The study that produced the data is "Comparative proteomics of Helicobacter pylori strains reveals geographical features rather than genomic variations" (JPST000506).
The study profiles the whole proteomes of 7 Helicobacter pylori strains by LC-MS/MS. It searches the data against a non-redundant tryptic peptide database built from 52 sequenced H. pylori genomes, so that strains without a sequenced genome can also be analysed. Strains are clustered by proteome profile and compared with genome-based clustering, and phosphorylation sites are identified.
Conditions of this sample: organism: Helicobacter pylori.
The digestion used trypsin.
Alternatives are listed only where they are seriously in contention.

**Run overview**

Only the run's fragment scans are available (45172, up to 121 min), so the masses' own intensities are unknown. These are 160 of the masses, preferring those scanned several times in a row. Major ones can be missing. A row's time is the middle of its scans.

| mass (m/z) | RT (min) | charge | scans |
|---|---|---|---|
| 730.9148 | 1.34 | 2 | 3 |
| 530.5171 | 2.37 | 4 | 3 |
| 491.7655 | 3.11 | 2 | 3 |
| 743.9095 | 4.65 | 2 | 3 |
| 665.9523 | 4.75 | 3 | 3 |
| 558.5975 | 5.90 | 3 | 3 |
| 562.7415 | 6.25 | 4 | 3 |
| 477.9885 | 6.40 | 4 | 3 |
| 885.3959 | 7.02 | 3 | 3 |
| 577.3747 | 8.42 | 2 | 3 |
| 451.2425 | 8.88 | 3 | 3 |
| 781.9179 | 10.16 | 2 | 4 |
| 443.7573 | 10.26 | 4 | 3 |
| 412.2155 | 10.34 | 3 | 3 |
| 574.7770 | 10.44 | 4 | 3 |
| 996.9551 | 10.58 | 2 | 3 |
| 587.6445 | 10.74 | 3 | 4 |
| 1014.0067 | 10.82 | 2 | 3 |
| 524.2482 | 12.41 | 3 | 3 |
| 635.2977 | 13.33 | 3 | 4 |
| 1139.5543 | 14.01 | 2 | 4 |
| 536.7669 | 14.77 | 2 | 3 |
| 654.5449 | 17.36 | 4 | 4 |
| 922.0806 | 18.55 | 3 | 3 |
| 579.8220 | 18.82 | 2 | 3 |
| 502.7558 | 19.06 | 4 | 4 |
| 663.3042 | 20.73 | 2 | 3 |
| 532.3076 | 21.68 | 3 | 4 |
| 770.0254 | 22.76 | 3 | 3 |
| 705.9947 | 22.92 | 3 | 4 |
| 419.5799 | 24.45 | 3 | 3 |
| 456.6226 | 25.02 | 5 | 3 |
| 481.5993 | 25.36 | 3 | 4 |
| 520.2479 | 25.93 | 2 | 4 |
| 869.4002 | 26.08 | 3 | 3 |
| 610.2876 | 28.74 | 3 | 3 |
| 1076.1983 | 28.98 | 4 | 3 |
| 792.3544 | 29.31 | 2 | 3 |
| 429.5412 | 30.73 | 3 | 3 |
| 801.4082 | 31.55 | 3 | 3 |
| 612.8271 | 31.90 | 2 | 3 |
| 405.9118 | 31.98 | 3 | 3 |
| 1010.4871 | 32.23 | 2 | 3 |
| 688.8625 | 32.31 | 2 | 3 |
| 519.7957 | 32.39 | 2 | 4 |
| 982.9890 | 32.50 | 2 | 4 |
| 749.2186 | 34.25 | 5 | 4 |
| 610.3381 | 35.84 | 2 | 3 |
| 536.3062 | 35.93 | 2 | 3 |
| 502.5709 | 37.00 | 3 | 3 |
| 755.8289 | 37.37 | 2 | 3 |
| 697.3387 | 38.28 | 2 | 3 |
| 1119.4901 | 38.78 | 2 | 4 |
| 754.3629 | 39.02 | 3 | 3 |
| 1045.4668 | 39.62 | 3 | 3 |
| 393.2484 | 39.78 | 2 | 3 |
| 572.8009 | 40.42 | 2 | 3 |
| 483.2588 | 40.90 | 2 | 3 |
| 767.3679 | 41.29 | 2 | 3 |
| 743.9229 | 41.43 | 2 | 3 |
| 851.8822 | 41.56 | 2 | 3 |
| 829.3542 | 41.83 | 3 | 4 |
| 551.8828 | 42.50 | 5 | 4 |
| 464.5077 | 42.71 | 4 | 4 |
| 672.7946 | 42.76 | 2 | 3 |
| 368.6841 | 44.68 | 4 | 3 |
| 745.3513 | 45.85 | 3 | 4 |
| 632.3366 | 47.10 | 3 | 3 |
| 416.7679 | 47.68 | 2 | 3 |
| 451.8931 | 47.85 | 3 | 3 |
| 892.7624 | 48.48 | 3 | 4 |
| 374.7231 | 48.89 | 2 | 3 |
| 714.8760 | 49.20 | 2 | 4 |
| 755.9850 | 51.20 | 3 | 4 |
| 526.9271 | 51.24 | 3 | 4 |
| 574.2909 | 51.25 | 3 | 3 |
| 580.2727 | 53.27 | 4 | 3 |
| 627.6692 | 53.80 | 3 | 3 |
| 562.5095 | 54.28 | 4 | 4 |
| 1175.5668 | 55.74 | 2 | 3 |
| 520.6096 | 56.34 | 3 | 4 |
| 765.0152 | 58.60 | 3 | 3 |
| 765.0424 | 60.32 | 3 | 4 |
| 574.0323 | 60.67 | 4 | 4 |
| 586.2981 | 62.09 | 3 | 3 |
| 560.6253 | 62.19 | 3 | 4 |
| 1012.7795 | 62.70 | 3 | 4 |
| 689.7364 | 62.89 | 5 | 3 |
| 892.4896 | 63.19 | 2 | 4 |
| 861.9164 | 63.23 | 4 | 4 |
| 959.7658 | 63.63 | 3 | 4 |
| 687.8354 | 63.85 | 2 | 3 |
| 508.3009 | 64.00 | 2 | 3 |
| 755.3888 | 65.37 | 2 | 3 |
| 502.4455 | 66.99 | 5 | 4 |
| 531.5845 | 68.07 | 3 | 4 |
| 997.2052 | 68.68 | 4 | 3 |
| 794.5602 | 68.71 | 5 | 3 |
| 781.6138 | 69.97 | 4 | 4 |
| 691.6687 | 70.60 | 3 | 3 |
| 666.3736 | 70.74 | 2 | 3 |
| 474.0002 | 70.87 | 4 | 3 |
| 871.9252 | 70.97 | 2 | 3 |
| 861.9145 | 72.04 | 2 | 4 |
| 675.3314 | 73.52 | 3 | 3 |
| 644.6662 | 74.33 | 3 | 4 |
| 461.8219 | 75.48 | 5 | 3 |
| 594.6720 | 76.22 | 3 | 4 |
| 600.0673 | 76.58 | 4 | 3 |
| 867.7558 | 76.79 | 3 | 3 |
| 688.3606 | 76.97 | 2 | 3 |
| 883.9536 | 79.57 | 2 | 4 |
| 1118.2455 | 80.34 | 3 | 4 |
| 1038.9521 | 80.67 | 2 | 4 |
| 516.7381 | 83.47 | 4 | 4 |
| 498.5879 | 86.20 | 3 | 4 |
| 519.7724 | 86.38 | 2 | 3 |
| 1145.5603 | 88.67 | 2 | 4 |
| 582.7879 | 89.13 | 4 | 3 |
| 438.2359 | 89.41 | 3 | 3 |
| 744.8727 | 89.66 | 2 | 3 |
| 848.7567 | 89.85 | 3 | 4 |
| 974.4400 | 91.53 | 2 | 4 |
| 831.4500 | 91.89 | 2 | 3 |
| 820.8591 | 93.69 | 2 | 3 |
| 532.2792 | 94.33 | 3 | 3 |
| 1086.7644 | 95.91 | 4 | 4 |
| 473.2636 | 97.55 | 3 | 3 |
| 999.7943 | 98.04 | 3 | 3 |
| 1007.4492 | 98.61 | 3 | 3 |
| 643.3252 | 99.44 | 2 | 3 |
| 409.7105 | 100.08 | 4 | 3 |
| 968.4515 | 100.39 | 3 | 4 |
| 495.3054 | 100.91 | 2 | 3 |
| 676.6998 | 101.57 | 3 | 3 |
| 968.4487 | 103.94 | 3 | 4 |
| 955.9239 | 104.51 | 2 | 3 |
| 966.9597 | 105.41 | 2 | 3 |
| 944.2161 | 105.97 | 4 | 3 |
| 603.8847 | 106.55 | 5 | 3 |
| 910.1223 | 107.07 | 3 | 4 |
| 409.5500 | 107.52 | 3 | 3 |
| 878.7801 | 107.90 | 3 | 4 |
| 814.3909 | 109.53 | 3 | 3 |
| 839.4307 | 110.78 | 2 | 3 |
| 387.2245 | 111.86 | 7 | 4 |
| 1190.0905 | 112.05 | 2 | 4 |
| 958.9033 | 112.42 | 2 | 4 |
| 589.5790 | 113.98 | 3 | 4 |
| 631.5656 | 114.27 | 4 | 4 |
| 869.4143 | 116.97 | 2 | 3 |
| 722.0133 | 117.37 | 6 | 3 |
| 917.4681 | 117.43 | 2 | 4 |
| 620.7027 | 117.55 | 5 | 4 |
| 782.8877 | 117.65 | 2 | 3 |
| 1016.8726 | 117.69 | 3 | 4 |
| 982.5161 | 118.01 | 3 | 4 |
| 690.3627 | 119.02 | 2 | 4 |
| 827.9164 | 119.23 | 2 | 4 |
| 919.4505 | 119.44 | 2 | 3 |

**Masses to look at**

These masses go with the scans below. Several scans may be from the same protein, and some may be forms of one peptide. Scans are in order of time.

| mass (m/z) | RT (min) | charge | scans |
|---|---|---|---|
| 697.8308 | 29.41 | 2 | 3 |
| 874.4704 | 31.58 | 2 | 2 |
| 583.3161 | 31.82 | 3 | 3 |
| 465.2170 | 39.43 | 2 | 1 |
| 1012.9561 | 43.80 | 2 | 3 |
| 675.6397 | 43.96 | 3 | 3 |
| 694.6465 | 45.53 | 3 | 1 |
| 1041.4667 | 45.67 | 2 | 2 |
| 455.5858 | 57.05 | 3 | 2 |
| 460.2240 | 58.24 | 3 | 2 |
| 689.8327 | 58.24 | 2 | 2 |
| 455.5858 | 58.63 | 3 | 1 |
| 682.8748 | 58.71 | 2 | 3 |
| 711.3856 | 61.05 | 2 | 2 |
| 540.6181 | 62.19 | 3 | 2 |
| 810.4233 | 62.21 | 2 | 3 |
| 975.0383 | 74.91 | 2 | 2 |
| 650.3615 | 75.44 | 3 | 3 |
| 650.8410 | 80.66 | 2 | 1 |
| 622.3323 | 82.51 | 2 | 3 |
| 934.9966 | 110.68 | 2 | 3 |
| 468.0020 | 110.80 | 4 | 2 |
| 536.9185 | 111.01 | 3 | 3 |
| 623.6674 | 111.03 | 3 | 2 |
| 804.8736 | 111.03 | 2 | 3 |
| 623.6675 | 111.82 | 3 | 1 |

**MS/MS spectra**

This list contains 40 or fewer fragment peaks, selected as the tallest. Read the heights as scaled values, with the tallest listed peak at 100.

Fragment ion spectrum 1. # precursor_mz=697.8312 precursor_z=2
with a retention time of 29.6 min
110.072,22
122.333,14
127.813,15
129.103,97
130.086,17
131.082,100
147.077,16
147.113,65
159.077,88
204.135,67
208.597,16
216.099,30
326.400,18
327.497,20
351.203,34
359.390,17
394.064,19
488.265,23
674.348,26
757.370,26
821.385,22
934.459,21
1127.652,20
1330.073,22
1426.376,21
Sequence: SATNSIM[+15.9949]WHFGK
Est. probability: 99%
Ions assigned: {"110.072": "imm. H", "129.103": "y1-H2O", "130.086": "y1-NH3", "131.082": "a2", "147.113": "y1", "159.077": "b2", "204.135": "y2", "216.099": "TN internal", "351.203": "y3", "488.265": "y4", "674.348": "y5", "821.385": "y6", "934.459": "y7"}

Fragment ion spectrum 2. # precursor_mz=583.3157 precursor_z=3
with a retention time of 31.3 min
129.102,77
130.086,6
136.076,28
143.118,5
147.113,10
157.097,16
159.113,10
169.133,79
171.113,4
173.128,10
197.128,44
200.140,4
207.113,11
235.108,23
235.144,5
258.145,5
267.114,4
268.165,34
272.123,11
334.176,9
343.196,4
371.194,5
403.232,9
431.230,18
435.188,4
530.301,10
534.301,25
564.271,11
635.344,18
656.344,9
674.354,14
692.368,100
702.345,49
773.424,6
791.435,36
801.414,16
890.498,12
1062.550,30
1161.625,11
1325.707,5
Sequence: GVPVAYVGDVVGTGSSRK
Est. probability: 99%
Ions assigned: {"129.102": "a2", "130.086": "y1-NH3", "136.076": "imm. Y", "143.118": "VA-CO internal", "147.113": "y1", "157.097": "b2", "169.133": "VP-CO internal", "171.113": "VA internal", "197.128": "VP internal", "207.113": "AY-CO internal", "235.108": "AY internal", "258.145": "VGT internal", "268.165": "PVA internal", "272.123": "VGD internal", "334.176": "VAY internal", "371.194": "VGDV internal", "431.230": "PVAY internal", "435.188": "YVGD internal", "534.301": "y5", "635.344": "y6", "674.354": "y7-H2O", "692.368": "y7", "773.424": "y8-H2O", "791.435": "y8", "801.414": "b17^2", "890.498": "y9", "1062.550": "y11", "1161.625": "y12"}

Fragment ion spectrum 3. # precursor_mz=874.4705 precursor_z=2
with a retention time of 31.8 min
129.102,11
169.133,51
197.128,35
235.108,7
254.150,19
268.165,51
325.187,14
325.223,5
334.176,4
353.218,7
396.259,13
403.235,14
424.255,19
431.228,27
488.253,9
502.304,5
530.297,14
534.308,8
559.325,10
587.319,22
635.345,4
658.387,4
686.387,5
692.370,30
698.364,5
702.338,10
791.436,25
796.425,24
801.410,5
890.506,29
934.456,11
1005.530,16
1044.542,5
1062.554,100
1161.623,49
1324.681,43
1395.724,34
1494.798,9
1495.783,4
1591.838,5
Same neutral mass as scan 2, in a different charge state. Recurring here: that scan's b17^2, y6, y7, y8, y9, y11 and y12.
Sequence: GVPVAYVGDVVGTGSSRK
Est. probability: 99%
Ions assigned: {"129.102": "a2", "169.133": "VP-CO internal", "197.128": "VP internal", "235.108": "AY internal", "254.150": "b3", "268.165": "PVA internal", "325.223": "a4", "334.176": "VAY internal", "353.218": "b4", "396.259": "a5", "424.255": "b5", "431.228": "PVAY internal", "530.297": "PVAYV internal", "559.325": "a6", "587.319": "b6", "635.345": "y6", "686.387": "b7", "692.370": "y7", "698.364": "y14^2", "791.436": "y8", "796.425": "y16^2", "801.410": "b17^2", "890.506": "y9", "1005.530": "y10", "1044.542": "y11-H2O", "1062.554": "y11", "1161.623": "y12", "1324.681": "y13", "1395.724": "y14", "1494.798": "y15", "1591.838": "y16"}

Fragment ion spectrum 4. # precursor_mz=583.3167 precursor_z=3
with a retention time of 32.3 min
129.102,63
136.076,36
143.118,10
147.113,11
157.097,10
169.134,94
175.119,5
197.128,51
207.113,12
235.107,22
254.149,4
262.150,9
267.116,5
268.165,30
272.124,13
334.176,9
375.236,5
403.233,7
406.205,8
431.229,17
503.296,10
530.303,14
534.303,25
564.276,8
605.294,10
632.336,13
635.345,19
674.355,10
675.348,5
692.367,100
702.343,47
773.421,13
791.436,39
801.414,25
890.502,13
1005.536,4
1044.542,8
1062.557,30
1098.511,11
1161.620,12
The same neutral mass as scan 3, in a different charge state and at about the same time. Recurring here: scan 3's b17^2, y6, y7, y8, y9, y10, y11 and y12.
Sequence: GVPVAYVGDVVGTGSSRK
Est. probability: 99%
Ions assigned: {"129.102": "a2", "136.076": "imm. Y", "147.113": "y1", "157.097": "b2", "169.134": "VP-CO internal", "197.128": "VP internal", "207.113": "AY-CO internal", "235.107": "AY internal", "254.149": "b3", "268.165": "PVA internal", "272.124": "VGD internal", "334.176": "VAY internal", "431.229": "PVAY internal", "534.303": "y5", "635.345": "y6", "674.355": "y7-H2O", "675.348": "y7-NH3", "692.367": "y7", "773.421": "y8-H2O", "791.436": "y8", "801.414": "b17^2", "890.502": "y9", "1005.536": "y10", "1044.542": "y11-H2O", "1062.557": "y11", "1161.620": "y12"}

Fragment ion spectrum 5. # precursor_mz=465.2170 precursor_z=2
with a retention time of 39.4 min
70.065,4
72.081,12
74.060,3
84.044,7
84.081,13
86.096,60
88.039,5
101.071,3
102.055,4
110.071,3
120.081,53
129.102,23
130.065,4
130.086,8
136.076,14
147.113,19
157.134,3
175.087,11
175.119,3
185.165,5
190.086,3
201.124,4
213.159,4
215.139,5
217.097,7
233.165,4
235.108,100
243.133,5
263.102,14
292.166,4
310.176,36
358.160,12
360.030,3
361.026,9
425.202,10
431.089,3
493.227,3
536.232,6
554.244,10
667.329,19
Sequence: DFLEDYK
Est. probability: 99%
Ions assigned: {"84.044": "imm. E-H2O", "84.081": "imm. K-NH3", "86.096": "imm. L/I", "88.039": "a1", "102.055": "imm. E", "120.081": "imm. F", "129.102": "y1-H2O", "130.086": "y1-NH3", "136.076": "imm. Y", "147.113": "y1", "215.139": "LE-CO internal", "235.108": "a2", "243.133": "LE internal", "263.102": "b2", "292.166": "y2-H2O", "310.176": "y2", "358.160": "LED internal", "425.202": "y3", "536.232": "y4-H2O", "554.244": "y4", "667.329": "y5"}

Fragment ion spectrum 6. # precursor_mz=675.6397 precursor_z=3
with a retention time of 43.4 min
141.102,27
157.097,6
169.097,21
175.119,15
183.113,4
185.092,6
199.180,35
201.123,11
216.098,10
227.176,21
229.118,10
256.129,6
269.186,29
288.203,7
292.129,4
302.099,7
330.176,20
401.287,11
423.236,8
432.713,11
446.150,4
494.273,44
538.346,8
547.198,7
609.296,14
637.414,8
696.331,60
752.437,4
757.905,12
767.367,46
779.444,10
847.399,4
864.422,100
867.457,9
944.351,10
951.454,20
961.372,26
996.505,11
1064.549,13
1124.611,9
Sequence: IDGETNTDDLSPASDAFTR
Est. probability: 99%
Ions assigned: {"141.102": "PA-CO internal", "157.097": "SP-CO internal", "169.097": "PA internal", "175.119": "y1", "185.092": "SP internal", "201.123": "a2", "216.098": "TN internal", "229.118": "b2", "256.129": "SPA internal", "302.099": "DGE internal", "423.236": "y3", "432.713": "y8^2", "446.150": "NTDD internal", "494.273": "y4", "609.296": "y5", "696.331": "y6", "767.367": "y7", "847.399": "y8-NH3", "864.422": "y8", "944.351": "b9-NH3", "951.454": "y9", "961.372": "b9"}

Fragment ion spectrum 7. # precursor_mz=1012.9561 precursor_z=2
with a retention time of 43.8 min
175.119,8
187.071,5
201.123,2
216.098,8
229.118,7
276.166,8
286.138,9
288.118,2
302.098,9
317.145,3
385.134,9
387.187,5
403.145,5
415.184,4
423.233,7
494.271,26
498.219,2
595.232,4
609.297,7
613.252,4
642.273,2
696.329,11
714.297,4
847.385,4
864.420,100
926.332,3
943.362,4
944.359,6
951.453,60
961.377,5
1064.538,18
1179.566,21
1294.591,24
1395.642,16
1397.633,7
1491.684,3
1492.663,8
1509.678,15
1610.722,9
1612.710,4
The same neutral mass as scan 6, in a different charge state and at about the same time. The peaks in common include that scan's b9, y1, y3, y4, y5, y6, y8 and y9.
Sequence: IDGETNTDDLSPASDAFTR
Est. probability: 99%
Ions assigned: {"175.119": "y1", "187.071": "GE internal", "201.123": "a2", "216.098": "TN internal", "229.118": "b2", "276.166": "y2", "286.138": "b3", "288.118": "GET internal", "302.098": "DGE internal", "317.145": "TNT internal", "387.187": "a4", "403.145": "DGET internal", "415.184": "b4", "423.233": "y3", "494.271": "y4", "498.219": "b5-H2O", "609.297": "y5", "613.252": "b6-NH3", "696.329": "y6", "714.297": "b7-NH3", "847.385": "y8-NH3", "864.420": "y8", "943.362": "b9-H2O", "944.359": "b9-NH3", "951.453": "y9", "961.377": "b9", "1064.538": "y10", "1179.566": "y11", "1294.591": "y12", "1395.642": "y13", "1491.684": "y14-H2O", "1492.663": "y14-NH3", "1509.678": "y14", "1610.722": "y15"}

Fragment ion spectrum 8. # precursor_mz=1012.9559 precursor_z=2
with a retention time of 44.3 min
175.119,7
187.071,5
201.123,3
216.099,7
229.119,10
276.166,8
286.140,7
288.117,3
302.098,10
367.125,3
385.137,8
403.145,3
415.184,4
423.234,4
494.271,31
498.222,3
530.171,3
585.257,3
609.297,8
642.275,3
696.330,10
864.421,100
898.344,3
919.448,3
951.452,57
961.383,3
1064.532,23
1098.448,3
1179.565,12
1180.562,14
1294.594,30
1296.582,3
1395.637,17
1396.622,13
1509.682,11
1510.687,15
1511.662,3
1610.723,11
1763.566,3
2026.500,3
The same neutral mass as scan 6, in a different charge state. The peaks in common include scan 6's b9, y1, y3, y4, y5, y6, y8 and y9.
Sequence: IDGETNTDDLSPASDAFTR
Est. probability: 99%
Ions assigned: {"175.119": "y1", "187.071": "GE internal", "201.123": "a2", "216.099": "TN internal", "229.119": "b2", "276.166": "y2", "286.140": "b3", "288.117": "GET internal", "302.098": "DGE internal", "403.145": "DGET internal", "415.184": "b4", "423.234": "y3", "494.271": "y4", "498.222": "b5-H2O", "609.297": "y5", "696.330": "y6", "864.421": "y8", "951.452": "y9", "961.383": "b9", "1064.532": "y10", "1179.565": "y11", "1180.562": "y11 13C", "1294.594": "y12", "1395.637": "y13", "1509.682": "y14", "1510.687": "y14 13C", "1610.723": "y15"}

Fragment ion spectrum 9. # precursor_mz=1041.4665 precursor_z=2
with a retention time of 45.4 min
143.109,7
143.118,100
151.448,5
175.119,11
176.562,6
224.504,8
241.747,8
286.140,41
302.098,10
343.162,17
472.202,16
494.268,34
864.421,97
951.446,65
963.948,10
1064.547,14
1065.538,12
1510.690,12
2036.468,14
Sequence: [+57.0215]-IDGETNTDDLSPASDAFTR
Est. probability: 40%
Runners-up: none of these (confidence 60%)
Ions assigned: {"143.118": "a1", "175.119": "y1", "286.140": "b2", "302.098": "DGE internal", "343.162": "b3", "472.202": "b4", "494.268": "y4", "864.421": "y8", "951.446": "y9", "1064.547": "y10"}

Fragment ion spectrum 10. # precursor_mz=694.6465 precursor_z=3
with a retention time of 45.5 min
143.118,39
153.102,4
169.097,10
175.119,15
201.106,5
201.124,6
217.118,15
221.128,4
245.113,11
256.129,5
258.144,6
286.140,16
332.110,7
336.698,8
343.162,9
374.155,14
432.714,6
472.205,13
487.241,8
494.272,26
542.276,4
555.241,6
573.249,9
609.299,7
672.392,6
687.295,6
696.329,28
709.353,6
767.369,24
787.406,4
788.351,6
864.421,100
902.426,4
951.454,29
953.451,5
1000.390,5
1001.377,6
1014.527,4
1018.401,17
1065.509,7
Against scan 7, the neutral mass is about 57.02 Da heavier. The peaks in common include that scan's y1, y4, y5, y6, y8 and y9. Shifted by that mass: that scan's b2 to 286.140, b3 to 343.162, b4 to 472.205, b9 to 1018.401.
Sequence: [+57.0215]-IDGETNTDDLSPASDAFTR
Est. probability: 65%
Runners-up: ID[+57.0215]GETNTDDLSPASDAFTR (confidence 5%); none of these (confidence 30%)
The site of the modification is ambiguous.
Ions assigned (top candidate): {"143.118": "a1", "169.097": "PA internal", "175.119": "y1", "201.124": "LS internal", "256.129": "SPA internal", "258.144": "a2", "286.140": "b2", "332.110": "TDD internal", "343.162": "b3", "432.714": "y8^2", "472.205": "b4", "494.272": "y4", "555.241": "b5-H2O", "573.249": "b5", "609.299": "y5", "687.295": "b6", "696.329": "y6", "767.369": "y7", "864.421": "y8", "951.454": "y9", "1000.390": "b9-H2O", "1001.377": "b9-NH3", "1018.401": "b9"}

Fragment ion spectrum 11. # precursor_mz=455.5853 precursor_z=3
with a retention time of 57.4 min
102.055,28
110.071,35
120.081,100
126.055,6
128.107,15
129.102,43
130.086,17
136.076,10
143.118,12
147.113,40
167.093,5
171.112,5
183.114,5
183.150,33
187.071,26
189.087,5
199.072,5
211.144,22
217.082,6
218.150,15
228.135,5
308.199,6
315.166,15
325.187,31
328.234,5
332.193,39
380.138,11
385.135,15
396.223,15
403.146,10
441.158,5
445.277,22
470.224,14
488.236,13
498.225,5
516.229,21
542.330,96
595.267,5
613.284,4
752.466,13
Sequence: ESEGIPPLPLNAK
Est. probability: 99%
Ions assigned: {"102.055": "a1", "129.102": "y1-H2O", "130.086": "y1-NH3", "143.118": "GI-CO internal", "147.113": "y1", "171.112": "GI internal", "183.150": "IP-CO internal", "187.071": "EG internal", "189.087": "a2", "199.072": "b2-H2O", "211.144": "IP internal", "217.082": "b2", "218.150": "y2", "228.135": "LN internal", "308.199": "IPP internal", "315.166": "y3-NH3", "325.187": "PLN internal", "332.193": "y3", "385.135": "b4-H2O", "396.223": "PLNA internal", "403.146": "b4", "445.277": "y4", "488.236": "a5", "498.225": "b5-H2O", "516.229": "b5", "542.330": "y5", "595.267": "b6-H2O", "613.284": "b6", "752.466": "y7"}

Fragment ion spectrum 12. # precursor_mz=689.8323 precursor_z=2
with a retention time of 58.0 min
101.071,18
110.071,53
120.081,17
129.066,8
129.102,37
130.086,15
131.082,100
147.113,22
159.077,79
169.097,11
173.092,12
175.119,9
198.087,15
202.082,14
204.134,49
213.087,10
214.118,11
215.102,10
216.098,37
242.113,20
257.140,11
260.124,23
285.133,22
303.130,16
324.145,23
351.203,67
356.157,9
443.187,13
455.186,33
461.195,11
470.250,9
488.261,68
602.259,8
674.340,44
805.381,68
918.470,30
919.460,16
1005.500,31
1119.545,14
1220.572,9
Against scan 1, this peptide measures about 16.00 Da lighter. Recurring here: scan 1's b2, y1, y2, y3, y4 and y5. Shifted by that mass: that scan's y6 to 805.381, y7 to 918.470.
Sequence: SATNSIMWHFGK
Est. probability: 99%
Ions assigned: {"110.071": "imm. H", "120.081": "imm. F", "129.102": "y1-H2O", "130.086": "y1-NH3", "131.082": "a2", "147.113": "y1", "159.077": "b2", "173.092": "AT internal", "198.087": "TN-H2O internal", "202.082": "NS internal", "204.134": "y2", "216.098": "TN internal", "242.113": "b3-H2O", "257.140": "HF-CO internal", "260.124": "b3", "285.133": "HF internal", "303.130": "TNS internal", "324.145": "WH internal", "351.203": "y3", "356.157": "b4-H2O", "443.187": "b5-H2O", "455.186": "MWH internal", "461.195": "b5", "470.250": "y4-H2O", "488.261": "y4", "674.340": "y5", "805.381": "y6", "918.470": "y7", "1005.500": "y8", "1119.545": "y9"}

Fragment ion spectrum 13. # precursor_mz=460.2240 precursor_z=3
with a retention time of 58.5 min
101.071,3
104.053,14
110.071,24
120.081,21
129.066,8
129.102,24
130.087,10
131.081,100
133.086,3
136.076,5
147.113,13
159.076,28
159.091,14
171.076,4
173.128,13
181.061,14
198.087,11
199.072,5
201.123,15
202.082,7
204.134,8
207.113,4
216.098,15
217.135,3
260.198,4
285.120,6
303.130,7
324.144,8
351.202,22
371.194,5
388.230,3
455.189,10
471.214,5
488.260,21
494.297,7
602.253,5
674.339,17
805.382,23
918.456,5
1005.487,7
The same neutral mass as scan 12, in a different charge state. Shared peaks include scan 12's y1, y2, y3, y4, y5, y6, y7 and y8.
Sequence: SATNSIMWHFGK
Est. probability: 99%
Ions assigned: {"104.053": "imm. M", "110.071": "imm. H", "120.081": "imm. F", "129.102": "y1-H2O", "130.087": "y1-NH3", "131.081": "a2", "147.113": "y1", "159.076": "b2", "159.091": "imm. W", "173.128": "SI-CO internal", "198.087": "TN-H2O internal", "201.123": "SI internal", "202.082": "NS internal", "204.134": "y2", "216.098": "TN internal", "285.120": "TNS-H2O internal", "303.130": "TNS internal", "324.144": "WH internal", "351.202": "y3", "471.214": "WHF internal", "488.260": "y4", "602.253": "MWHF internal", "674.339": "y5", "805.382": "y6", "918.456": "y7", "1005.487": "y8"}

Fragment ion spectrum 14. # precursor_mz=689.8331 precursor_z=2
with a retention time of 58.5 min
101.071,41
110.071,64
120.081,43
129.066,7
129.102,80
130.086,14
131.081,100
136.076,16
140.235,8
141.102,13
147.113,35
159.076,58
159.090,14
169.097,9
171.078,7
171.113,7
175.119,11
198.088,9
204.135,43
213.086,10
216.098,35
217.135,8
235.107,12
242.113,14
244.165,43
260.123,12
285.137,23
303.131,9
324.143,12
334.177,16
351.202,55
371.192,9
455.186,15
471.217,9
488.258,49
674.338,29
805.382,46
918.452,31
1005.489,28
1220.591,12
The same neutral mass as scan 13, at another charge and at about the same time. Shared peaks include scan 13's y1, y2, y3, y4, y5, y6, y7 and y8.
Sequence: SATNSIMWHFGK
Est. probability: 99%
Ions assigned: {"110.071": "imm. H", "120.081": "imm. F", "129.102": "y1-H2O", "130.086": "y1-NH3", "131.081": "a2", "147.113": "y1", "159.076": "b2", "159.090": "imm. W", "198.088": "TN-H2O internal", "204.135": "y2", "216.098": "TN internal", "242.113": "b3-H2O", "260.123": "b3", "303.131": "TNS internal", "324.143": "WH internal", "334.177": "y3-NH3", "351.202": "y3", "455.186": "MWH internal", "488.258": "y4", "674.338": "y5", "805.382": "y6", "918.452": "y7", "1005.489": "y8", "1220.591": "y10"}

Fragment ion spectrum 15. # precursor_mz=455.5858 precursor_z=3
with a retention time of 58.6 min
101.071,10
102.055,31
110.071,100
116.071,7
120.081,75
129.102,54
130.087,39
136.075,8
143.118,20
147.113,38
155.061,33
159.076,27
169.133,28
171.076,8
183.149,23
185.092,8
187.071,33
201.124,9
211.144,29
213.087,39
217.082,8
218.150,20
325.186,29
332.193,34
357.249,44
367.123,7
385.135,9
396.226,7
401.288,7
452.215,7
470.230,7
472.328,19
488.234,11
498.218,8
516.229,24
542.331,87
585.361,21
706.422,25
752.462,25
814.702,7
The same precursor as scan 11. Shared peaks include scan 11's b2, b5, y1, y2, y3, y5 and y7.
Sequence: ESEGIPPLPLNAK
Est. probability: 99%
Ions assigned: {"102.055": "a1", "129.102": "y1-H2O", "130.087": "y1-NH3", "147.113": "y1", "201.124": "y2-NH3", "217.082": "b2", "218.150": "y2", "325.186": "PLN internal", "332.193": "y3", "385.135": "b4-H2O", "396.226": "PLNA internal", "488.234": "a5", "498.218": "b5-H2O", "516.229": "b5", "542.331": "y5", "752.462": "y7"}

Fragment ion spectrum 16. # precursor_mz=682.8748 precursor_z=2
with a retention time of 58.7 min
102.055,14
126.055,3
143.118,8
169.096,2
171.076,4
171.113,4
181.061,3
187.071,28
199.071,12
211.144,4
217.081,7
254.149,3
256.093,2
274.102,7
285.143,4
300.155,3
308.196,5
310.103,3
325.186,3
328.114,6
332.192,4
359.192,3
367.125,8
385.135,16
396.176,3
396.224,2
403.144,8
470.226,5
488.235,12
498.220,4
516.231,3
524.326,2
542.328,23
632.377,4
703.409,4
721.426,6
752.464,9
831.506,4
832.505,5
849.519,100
Same neutral mass as scan 15, in a different charge state and at about the same time. The peaks in common include that scan's b2, b5, y3, y5 and y7.
Sequence: ESEGIPPLPLNAK
Est. probability: 99%
Ions assigned: {"102.055": "a1", "143.118": "GI-CO internal", "171.113": "GI internal", "187.071": "EG internal", "199.071": "b2-H2O", "211.144": "IP internal", "217.081": "b2", "256.093": "SEG-H2O internal", "274.102": "SEG internal", "300.155": "EGI internal", "308.196": "IPP internal", "325.186": "PLN internal", "328.114": "b3-H2O", "332.192": "y3", "385.135": "b4-H2O", "396.224": "PLNA internal", "403.144": "b4", "488.235": "a5", "498.220": "b5-H2O", "516.231": "b5", "542.328": "y5", "632.377": "PPLPLN internal", "752.464": "y7", "849.519": "y8"}

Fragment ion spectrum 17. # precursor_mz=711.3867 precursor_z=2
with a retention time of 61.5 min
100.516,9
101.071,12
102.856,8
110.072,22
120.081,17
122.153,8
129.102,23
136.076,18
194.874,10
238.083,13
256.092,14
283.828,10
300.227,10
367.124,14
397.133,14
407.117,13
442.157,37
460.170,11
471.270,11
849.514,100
Sequence: ESENIPPLPLNAK
Est. probability: 60%
Runners-up: none of these (confidence 40%)
Ions assigned: {"129.102": "y1-H2O", "442.157": "b4-H2O", "460.170": "b4", "849.514": "y8"}

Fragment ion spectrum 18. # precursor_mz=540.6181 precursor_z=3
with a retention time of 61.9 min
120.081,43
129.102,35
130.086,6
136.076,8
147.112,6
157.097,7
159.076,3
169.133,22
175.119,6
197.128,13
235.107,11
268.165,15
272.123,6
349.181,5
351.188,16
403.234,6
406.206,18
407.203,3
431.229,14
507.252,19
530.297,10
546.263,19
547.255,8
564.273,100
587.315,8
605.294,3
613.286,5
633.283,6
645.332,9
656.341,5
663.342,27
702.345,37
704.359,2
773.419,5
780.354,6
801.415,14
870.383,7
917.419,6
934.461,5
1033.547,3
Against scan 2, the neutral mass is about 128.09 Da lighter. Recurring here: that scan's b2. Shifted by that mass: scan 2's y5 to 406.206 (y4 here), y6 to 507.252 (y5 here), y7 to 564.273 (y6 here), y8 to 663.342 (y7 here), y11 to 934.461 (y10 here).
Sequence: GVPVAYVGDVVGTGSSR
Est. probability: 99%
Ions assigned: {"129.102": "a2", "136.076": "imm. Y", "157.097": "b2", "159.076": "GT internal", "169.133": "VP-CO internal", "175.119": "y1", "197.128": "VP internal", "235.107": "AY internal", "268.165": "PVA internal", "272.123": "VGD internal", "349.181": "y3", "406.206": "y4", "431.229": "PVAY internal", "507.252": "y5", "530.297": "PVAYV internal", "546.263": "y6-H2O", "547.255": "y6-NH3", "564.273": "y6", "587.315": "b6", "645.332": "y7-H2O", "663.342": "y7", "917.419": "y10-NH3", "934.461": "y10"}
Apparently also in the isolation window: RGHFDAGEFVEHFGDENAK [z=4] - y1 147.112, b3 351.188, b5 613.286, y6 633.283, y7 780.354, b8 870.383

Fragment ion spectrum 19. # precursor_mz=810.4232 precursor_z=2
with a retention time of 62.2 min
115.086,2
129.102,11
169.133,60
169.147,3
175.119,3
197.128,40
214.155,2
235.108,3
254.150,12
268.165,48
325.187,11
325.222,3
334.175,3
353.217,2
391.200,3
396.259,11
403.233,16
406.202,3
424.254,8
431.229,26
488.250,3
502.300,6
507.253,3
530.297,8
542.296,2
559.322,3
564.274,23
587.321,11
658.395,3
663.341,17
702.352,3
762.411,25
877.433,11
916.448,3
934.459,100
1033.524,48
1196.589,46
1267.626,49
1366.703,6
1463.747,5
Same neutral mass as scan 18, at another charge and at about the same time. Recurring here: that scan's b6, y1, y4, y5, y6, y7 and y10.
Sequence: GVPVAYVGDVVGTGSSR
Est. probability: 99%
Ions assigned: {"129.102": "a2", "169.133": "VP-CO internal", "175.119": "y1", "197.128": "VP internal", "235.108": "AY internal", "254.150": "b3", "268.165": "PVA internal", "325.222": "a4", "334.175": "VAY internal", "353.217": "b4", "391.200": "AYVG internal", "396.259": "a5", "406.202": "y4", "424.254": "b5", "431.229": "PVAY internal", "507.253": "y5", "530.297": "PVAYV internal", "559.322": "a6", "564.274": "y6", "587.321": "b6", "663.341": "y7", "762.411": "y8", "877.433": "y9", "916.448": "y10-H2O", "934.459": "y10", "1033.524": "y11", "1196.589": "y12", "1267.626": "y13", "1366.703": "y14", "1463.747": "y15"}

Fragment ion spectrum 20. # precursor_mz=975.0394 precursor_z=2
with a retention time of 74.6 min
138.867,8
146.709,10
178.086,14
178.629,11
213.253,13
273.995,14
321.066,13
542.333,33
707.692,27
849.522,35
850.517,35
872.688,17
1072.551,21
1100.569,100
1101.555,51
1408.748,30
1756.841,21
Relative to scan 16, this peptide measures about 584.33 Da heavier. Shared peaks include scan 16's y5 and y8. Shifted by that mass: that scan's b5 to 1100.569 (b10 here).
Sequence: SVLERESEGIPPLPLNAK
Est. probability: 60%
Runners-up: none of these (confidence 40%)
Ions assigned: {"542.333": "y5", "849.522": "y8", "1100.569": "b10"}

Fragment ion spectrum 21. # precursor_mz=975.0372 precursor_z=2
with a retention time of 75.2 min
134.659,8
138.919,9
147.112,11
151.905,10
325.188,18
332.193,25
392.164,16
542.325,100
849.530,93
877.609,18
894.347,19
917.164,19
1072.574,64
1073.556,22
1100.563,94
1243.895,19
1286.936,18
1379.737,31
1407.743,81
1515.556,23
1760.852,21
Against scan 15, this peptide measures about 584.32 Da heavier. The peaks in common include that scan's y1, y3 and y5. Shifted by that mass: scan 15's b5 to 1100.563 (b10 here).
Sequence: SVLERESEGIPPLPLNAK
Est. probability: 60%
Runners-up: none of these (confidence 40%)
Ions assigned: {"147.112": "y1", "325.188": "PLN internal", "332.193": "y3", "542.325": "y5", "849.530": "y8", "1100.563": "b10", "1407.743": "b13"}

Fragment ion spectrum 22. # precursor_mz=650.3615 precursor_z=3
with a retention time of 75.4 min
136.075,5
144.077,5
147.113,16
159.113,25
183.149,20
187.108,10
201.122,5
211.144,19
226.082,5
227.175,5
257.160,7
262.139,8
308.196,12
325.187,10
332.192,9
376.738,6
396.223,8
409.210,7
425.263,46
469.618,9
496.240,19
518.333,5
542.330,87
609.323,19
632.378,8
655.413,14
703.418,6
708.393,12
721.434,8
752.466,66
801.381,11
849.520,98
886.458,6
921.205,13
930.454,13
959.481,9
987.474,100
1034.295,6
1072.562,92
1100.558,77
Relative to scan 15, the neutral mass is about 584.33 Da heavier. Recurring here: that scan's y1, y3, y5 and y7. Shifted by that mass: scan 15's b5 to 1100.558 (b10 here).
Sequence: SVLERESEGIPPLPLNAK
Est. probability: 99%
Ions assigned: {"147.113": "y1", "159.113": "a2", "183.149": "IP-CO internal", "187.108": "b2", "201.122": "y2-NH3", "211.144": "IP internal", "308.196": "IPP internal", "325.187": "PLN internal", "332.192": "y3", "376.738": "y7^2", "396.223": "PLNA internal", "425.263": "y8^2", "518.333": "PPLPL internal", "542.330": "y5", "632.378": "PPLPLN internal", "655.413": "y6", "752.466": "y7", "849.520": "y8", "930.454": "b8", "959.481": "a9", "987.474": "b9", "1072.562": "a10", "1100.558": "b10"}

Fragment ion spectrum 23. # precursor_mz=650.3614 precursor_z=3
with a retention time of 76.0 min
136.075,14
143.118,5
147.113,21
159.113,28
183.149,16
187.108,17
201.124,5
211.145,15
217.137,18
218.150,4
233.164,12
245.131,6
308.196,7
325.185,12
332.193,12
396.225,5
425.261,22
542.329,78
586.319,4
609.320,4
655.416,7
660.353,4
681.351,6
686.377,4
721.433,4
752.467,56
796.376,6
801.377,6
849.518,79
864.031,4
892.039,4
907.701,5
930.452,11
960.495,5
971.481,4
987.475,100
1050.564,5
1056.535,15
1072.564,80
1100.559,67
Same precursor as scan 22. Recurring here: that scan's b10, y1, y3, y5, y6, y7, y8 and y8^2.
Sequence: SVLERESEGIPPLPLNAK
Est. probability: 99%
Ions assigned: {"147.113": "y1", "159.113": "a2", "183.149": "IP-CO internal", "187.108": "b2", "201.124": "y2-NH3", "211.145": "IP internal", "218.150": "y2", "308.196": "IPP internal", "325.185": "PLN internal", "332.193": "y3", "396.225": "PLNA internal", "425.261": "y8^2", "542.329": "y5", "655.416": "y6", "752.467": "y7", "849.518": "y8", "930.452": "b8", "987.475": "b9", "1072.564": "a10", "1100.559": "b10"}

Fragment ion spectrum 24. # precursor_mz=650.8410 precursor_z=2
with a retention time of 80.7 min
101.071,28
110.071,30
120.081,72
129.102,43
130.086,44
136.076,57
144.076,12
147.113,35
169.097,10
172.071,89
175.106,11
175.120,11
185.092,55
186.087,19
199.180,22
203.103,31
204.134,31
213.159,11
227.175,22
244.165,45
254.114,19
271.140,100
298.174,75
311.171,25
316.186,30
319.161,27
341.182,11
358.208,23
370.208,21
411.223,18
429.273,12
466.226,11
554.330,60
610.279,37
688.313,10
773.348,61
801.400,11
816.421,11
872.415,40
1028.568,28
Sequence: TTLLVYGSFD[+57.0215]K
Est. probability: 75%
Runners-up: none of these (confidence 25%)
Ions assigned: {"120.081": "imm. F", "129.102": "y1-H2O", "130.086": "y1-NH3", "136.076": "imm. Y", "147.113": "y1", "175.106": "a2", "185.092": "b2-H2O", "199.180": "LL-CO internal", "203.103": "b2", "213.159": "LV internal", "227.175": "LL internal", "298.174": "b3-H2O", "316.186": "b3", "319.161": "y2", "429.273": "b4", "466.226": "y3", "610.279": "y5", "773.348": "y6", "872.415": "y7"}

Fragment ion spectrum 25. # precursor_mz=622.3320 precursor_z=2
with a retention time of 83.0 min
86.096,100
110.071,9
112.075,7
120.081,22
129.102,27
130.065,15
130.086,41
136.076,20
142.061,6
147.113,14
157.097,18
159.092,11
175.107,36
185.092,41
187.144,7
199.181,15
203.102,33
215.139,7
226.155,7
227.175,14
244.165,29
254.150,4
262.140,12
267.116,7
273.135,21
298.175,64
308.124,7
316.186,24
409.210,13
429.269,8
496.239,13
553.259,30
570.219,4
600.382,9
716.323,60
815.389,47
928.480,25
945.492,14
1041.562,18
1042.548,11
Sequence: TTLLVYGSFDK
Est. probability: 99%
Ions assigned: {"86.096": "imm. L/I", "120.081": "imm. F", "129.102": "y1-H2O", "130.086": "y1-NH3", "136.076": "imm. Y", "147.113": "y1", "175.107": "a2", "185.092": "b2-H2O", "187.144": "TL-CO internal", "199.181": "LL-CO internal", "203.102": "b2", "215.139": "TL internal", "227.175": "LL internal", "262.140": "y2", "298.175": "b3-H2O", "308.124": "YGS internal", "316.186": "b3", "409.210": "y3", "429.269": "b4", "496.239": "y4", "553.259": "y5", "716.323": "y6", "815.389": "y7", "928.480": "y8", "1041.562": "y9"}

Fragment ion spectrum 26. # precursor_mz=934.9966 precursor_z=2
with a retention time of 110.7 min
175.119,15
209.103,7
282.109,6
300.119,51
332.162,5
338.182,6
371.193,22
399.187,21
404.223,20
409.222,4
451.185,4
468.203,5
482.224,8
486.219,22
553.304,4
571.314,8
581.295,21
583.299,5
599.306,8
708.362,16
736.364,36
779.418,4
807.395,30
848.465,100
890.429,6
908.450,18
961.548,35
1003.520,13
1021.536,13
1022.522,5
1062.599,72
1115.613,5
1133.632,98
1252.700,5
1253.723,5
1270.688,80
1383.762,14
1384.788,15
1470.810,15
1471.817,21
Sequence: PSDVSLHATLPSFITQR
Est. probability: 99%
Ions assigned: {"175.119": "y1", "209.103": "HA internal", "282.109": "b3-H2O", "300.119": "b3", "332.162": "PSF internal", "338.182": "SLH internal", "371.193": "a4", "399.187": "b4", "404.223": "y3", "409.222": "SLHA internal", "468.203": "b5-H2O", "486.219": "b5", "581.295": "b6-H2O", "599.306": "b6", "736.364": "b7", "807.395": "b8", "848.465": "y7", "890.429": "b9-H2O", "908.450": "b9", "961.548": "y8", "1003.520": "b10-H2O", "1021.536": "b10", "1062.599": "y9", "1115.613": "y10-H2O", "1133.632": "y10", "1270.688": "y11", "1383.762": "y12", "1470.810": "y13", "1471.817": "y13 13C"}

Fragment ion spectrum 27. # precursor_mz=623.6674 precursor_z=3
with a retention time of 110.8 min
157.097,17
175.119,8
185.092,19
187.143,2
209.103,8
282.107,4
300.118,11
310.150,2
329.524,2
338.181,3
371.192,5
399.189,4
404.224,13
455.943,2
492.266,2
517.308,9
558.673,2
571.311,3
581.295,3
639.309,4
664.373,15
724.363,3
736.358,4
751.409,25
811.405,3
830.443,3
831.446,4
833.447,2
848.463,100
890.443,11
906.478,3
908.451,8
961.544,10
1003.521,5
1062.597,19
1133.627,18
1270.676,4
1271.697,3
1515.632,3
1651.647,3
The same neutral mass as scan 26, in a different charge state and at about the same time. Shared peaks include scan 26's b9, y1, y3, y7, y8, y9, y10 and y11.
Sequence: PSDVSLHATLPSFITQR
Est. probability: 99%
Ions assigned: {"157.097": "a2", "175.119": "y1", "185.092": "b2", "209.103": "HA internal", "282.107": "b3-H2O", "300.118": "b3", "310.150": "HAT internal", "338.181": "SLH internal", "371.192": "a4", "399.189": "b4", "404.224": "y3", "517.308": "y4", "581.295": "b6-H2O", "664.373": "y5", "736.358": "b7", "751.409": "y6", "830.443": "y7-H2O", "848.463": "y7", "890.443": "b9-H2O", "908.451": "b9", "961.544": "y8", "1003.521": "b10-H2O", "1062.597": "y9", "1133.627": "y10", "1270.676": "y11"}

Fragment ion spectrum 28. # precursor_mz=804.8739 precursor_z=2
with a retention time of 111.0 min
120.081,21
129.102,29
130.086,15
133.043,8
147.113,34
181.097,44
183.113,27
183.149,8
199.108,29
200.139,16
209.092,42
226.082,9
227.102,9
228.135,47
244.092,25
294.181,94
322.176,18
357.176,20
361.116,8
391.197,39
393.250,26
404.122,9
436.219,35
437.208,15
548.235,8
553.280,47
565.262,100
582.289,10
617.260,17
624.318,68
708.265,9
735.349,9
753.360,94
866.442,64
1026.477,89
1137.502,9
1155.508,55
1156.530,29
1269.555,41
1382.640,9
Sequence: EPLNEC[+57.0215]IEAC[+57.0215]VFK
Est. probability: 99%
Ions assigned: {"120.081": "imm. F", "129.102": "y1-H2O", "130.086": "y1-NH3", "133.043": "imm. C(cam)", "147.113": "y1", "199.108": "a2", "200.139": "LN-CO internal", "209.092": "b2-H2O", "226.082": "NE-H2O internal", "227.102": "b2", "228.135": "LN internal", "244.092": "NE internal", "294.181": "y2", "322.176": "b3-H2O", "357.176": "LNE internal", "361.116": "EAC[+57.0215] internal", "393.250": "y3", "404.122": "NEC[+57.0215] internal", "436.219": "b4-H2O", "553.280": "y4", "565.262": "b5-H2O", "624.318": "y5", "735.349": "y6-H2O", "753.360": "y6", "866.442": "y7", "1026.477": "y8", "1137.502": "y9-H2O", "1155.508": "y9", "1269.555": "y10", "1382.640": "y11"}

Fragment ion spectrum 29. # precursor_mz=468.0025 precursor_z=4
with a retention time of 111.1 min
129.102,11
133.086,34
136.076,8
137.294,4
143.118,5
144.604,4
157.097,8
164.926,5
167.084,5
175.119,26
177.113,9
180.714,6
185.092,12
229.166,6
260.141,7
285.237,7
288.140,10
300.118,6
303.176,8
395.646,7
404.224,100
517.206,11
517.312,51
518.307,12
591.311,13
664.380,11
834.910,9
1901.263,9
The same neutral mass as scan 27, at another charge and at about the same time. Shared peaks include scan 27's b2, b3, y1, y3, y4 and y5.
Sequence: PSDVSLHATLPSFITQR
Est. probability: 99%
Ions assigned: {"157.097": "a2", "167.084": "b2-H2O", "175.119": "y1", "185.092": "b2", "300.118": "b3", "303.176": "y2", "404.224": "y3", "517.312": "y4", "591.311": "y16^3", "664.380": "y5"}

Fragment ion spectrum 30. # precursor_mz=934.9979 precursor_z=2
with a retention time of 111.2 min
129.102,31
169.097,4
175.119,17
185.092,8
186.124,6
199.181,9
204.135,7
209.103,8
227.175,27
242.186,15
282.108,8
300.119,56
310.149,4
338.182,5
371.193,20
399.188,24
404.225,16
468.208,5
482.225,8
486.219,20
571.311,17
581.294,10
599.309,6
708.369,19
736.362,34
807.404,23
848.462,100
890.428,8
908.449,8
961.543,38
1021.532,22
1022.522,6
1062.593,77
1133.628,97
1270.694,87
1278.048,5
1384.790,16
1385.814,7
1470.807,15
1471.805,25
The same neutral mass as scan 29, at another charge and at about the same time. Shared peaks include that scan's b2, b3, y1 and y3.
Sequence: PSDVSLHATLPSFITQR
Est. probability: 99%
Ions assigned: {"175.119": "y1", "185.092": "b2", "209.103": "HA internal", "282.108": "b3-H2O", "300.119": "b3", "310.149": "HAT internal", "338.182": "SLH internal", "371.193": "a4", "399.188": "b4", "404.225": "y3", "468.208": "b5-H2O", "486.219": "b5", "571.311": "a6", "581.294": "b6-H2O", "599.309": "b6", "708.369": "a7", "736.362": "b7", "807.404": "b8", "848.462": "y7", "908.449": "b9", "961.543": "y8", "1021.532": "b10", "1062.593": "y9", "1133.628": "y10", "1270.694": "y11", "1470.807": "y13", "1471.805": "y13 13C"}

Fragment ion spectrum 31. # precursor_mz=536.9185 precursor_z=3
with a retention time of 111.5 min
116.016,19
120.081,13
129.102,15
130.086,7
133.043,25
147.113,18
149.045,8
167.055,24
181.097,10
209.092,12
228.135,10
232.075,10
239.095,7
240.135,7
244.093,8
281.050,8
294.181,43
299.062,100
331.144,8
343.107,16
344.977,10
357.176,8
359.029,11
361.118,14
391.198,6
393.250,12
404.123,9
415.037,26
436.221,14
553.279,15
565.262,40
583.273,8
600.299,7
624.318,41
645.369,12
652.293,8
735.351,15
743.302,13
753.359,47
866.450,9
Same neutral mass as scan 28, at another charge. The peaks in common include that scan's y1, y2, y3, y4, y5, y6 and y7.
Sequence: EPLNEC[+57.0215]IEAC[+57.0215]VFK
Est. probability: 99%
Ions assigned: {"120.081": "imm. F", "129.102": "y1-H2O", "130.086": "y1-NH3", "133.043": "imm. C(cam)", "147.113": "y1", "209.092": "b2-H2O", "228.135": "LN internal", "232.075": "AC[+57.0215] internal", "244.093": "NE internal", "294.181": "y2", "331.144": "AC[+57.0215]V internal", "343.107": "EAC[+57.0215]-H2O internal", "357.176": "LNE internal", "361.118": "EAC[+57.0215] internal", "393.250": "y3", "404.123": "NEC[+57.0215] internal", "436.221": "b4-H2O", "553.279": "y4", "565.262": "b5-H2O", "583.273": "b5", "624.318": "y5", "735.351": "y6-H2O", "743.302": "b6", "753.359": "y6", "866.450": "y7"}

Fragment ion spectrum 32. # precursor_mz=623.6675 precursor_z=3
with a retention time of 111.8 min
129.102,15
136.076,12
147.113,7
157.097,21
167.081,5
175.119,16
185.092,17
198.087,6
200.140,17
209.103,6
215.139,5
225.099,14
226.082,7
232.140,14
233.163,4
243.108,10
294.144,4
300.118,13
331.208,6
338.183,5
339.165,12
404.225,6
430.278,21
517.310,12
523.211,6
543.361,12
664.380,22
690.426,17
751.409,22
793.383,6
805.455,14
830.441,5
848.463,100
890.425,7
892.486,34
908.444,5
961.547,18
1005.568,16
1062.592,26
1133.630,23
The same neutral mass as scan 29, at another charge. Shared peaks include that scan's b2, b3, y1, y3, y4 and y5.
Sequence: PSDVSLHATLPSFITQR
Est. probability: 99%
Ions assigned: {"157.097": "a2", "167.081": "b2-H2O", "175.119": "y1", "185.092": "b2", "209.103": "HA internal", "215.139": "TL internal", "300.118": "b3", "338.183": "SLH internal", "404.225": "y3", "517.310": "y4", "664.380": "y5", "751.409": "y6", "848.463": "y7", "908.444": "b9", "961.547": "y8", "1062.592": "y9", "1133.630": "y10"}

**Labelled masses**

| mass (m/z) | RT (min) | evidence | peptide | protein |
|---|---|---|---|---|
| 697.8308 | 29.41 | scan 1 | SATNSIM[+15.9949]WHFGK | acnB |
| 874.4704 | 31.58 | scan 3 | GVPVAYVGDVVGTGSSRK | acnB |
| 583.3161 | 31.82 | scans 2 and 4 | GVPVAYVGDVVGTGSSRK | acnB |
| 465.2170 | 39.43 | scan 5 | DFLEDYK | acnB |
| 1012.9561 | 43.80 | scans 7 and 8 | IDGETNTDDLSPASDAFTR | acnB |
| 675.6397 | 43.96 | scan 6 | IDGETNTDDLSPASDAFTR | acnB |
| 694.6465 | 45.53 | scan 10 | [+57.0215]-IDGETNTDDLSPASDAFTR (uncertain) | acnB, if the peptide is right |
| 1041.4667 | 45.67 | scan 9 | [+57.0215]-IDGETNTDDLSPASDAFTR (only a guess) | acnB, if the peptide is right |
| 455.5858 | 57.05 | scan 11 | ESEGIPPLPLNAK | a variant or close relative of acnB |
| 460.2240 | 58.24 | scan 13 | SATNSIMWHFGK | acnB |
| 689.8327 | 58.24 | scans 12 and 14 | SATNSIMWHFGK | acnB |
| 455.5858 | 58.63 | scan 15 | ESEGIPPLPLNAK | a variant or close relative of acnB |
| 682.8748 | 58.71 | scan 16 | ESEGIPPLPLNAK | a variant or close relative of acnB |
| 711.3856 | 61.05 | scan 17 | ESENIPPLPLNAK (uncertain) | a variant or close relative of acnB, if the peptide is right |
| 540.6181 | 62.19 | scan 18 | GVPVAYVGDVVGTGSSR | acnB |
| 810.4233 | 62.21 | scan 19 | GVPVAYVGDVVGTGSSR | acnB |
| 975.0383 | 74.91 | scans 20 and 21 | SVLERESEGIPPLPLNAK (uncertain) | a variant or close relative of acnB, if the peptide is right |
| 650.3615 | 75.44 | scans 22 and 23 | SVLERESEGIPPLPLNAK | a variant or close relative of acnB |
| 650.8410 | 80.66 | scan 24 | TTLLVYGSFD[+57.0215]K (uncertain) | acnB, if the peptide is right |
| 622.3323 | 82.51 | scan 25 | TTLLVYGSFDK | acnB |
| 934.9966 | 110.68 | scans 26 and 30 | PSDVSLHATLPSFITQR | a variant or close relative of acnB |
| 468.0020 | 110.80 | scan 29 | PSDVSLHATLPSFITQR | a variant or close relative of acnB |
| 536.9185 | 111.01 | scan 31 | EPLNEC[+57.0215]IEAC[+57.0215]VFK | acnB |
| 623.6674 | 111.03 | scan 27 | PSDVSLHATLPSFITQR | a variant or close relative of acnB |
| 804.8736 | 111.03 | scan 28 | EPLNEC[+57.0215]IEAC[+57.0215]VFK | acnB |
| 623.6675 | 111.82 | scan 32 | PSDVSLHATLPSFITQR | a variant or close relative of acnB |

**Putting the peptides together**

- Scans 1, 2, 3, 4, 5, 6, 7, 8, 11, 12, 13, 14, 15, 16, 18, 19, 22, 23, 25, 26, 27, 28, 29, 30, 31 and 32: 10 peptides of Aconitate hydratase B (acnB, P56418) or of its close relatives. Scans 9, 10, 17, 20, 21 and 24 may belong here too.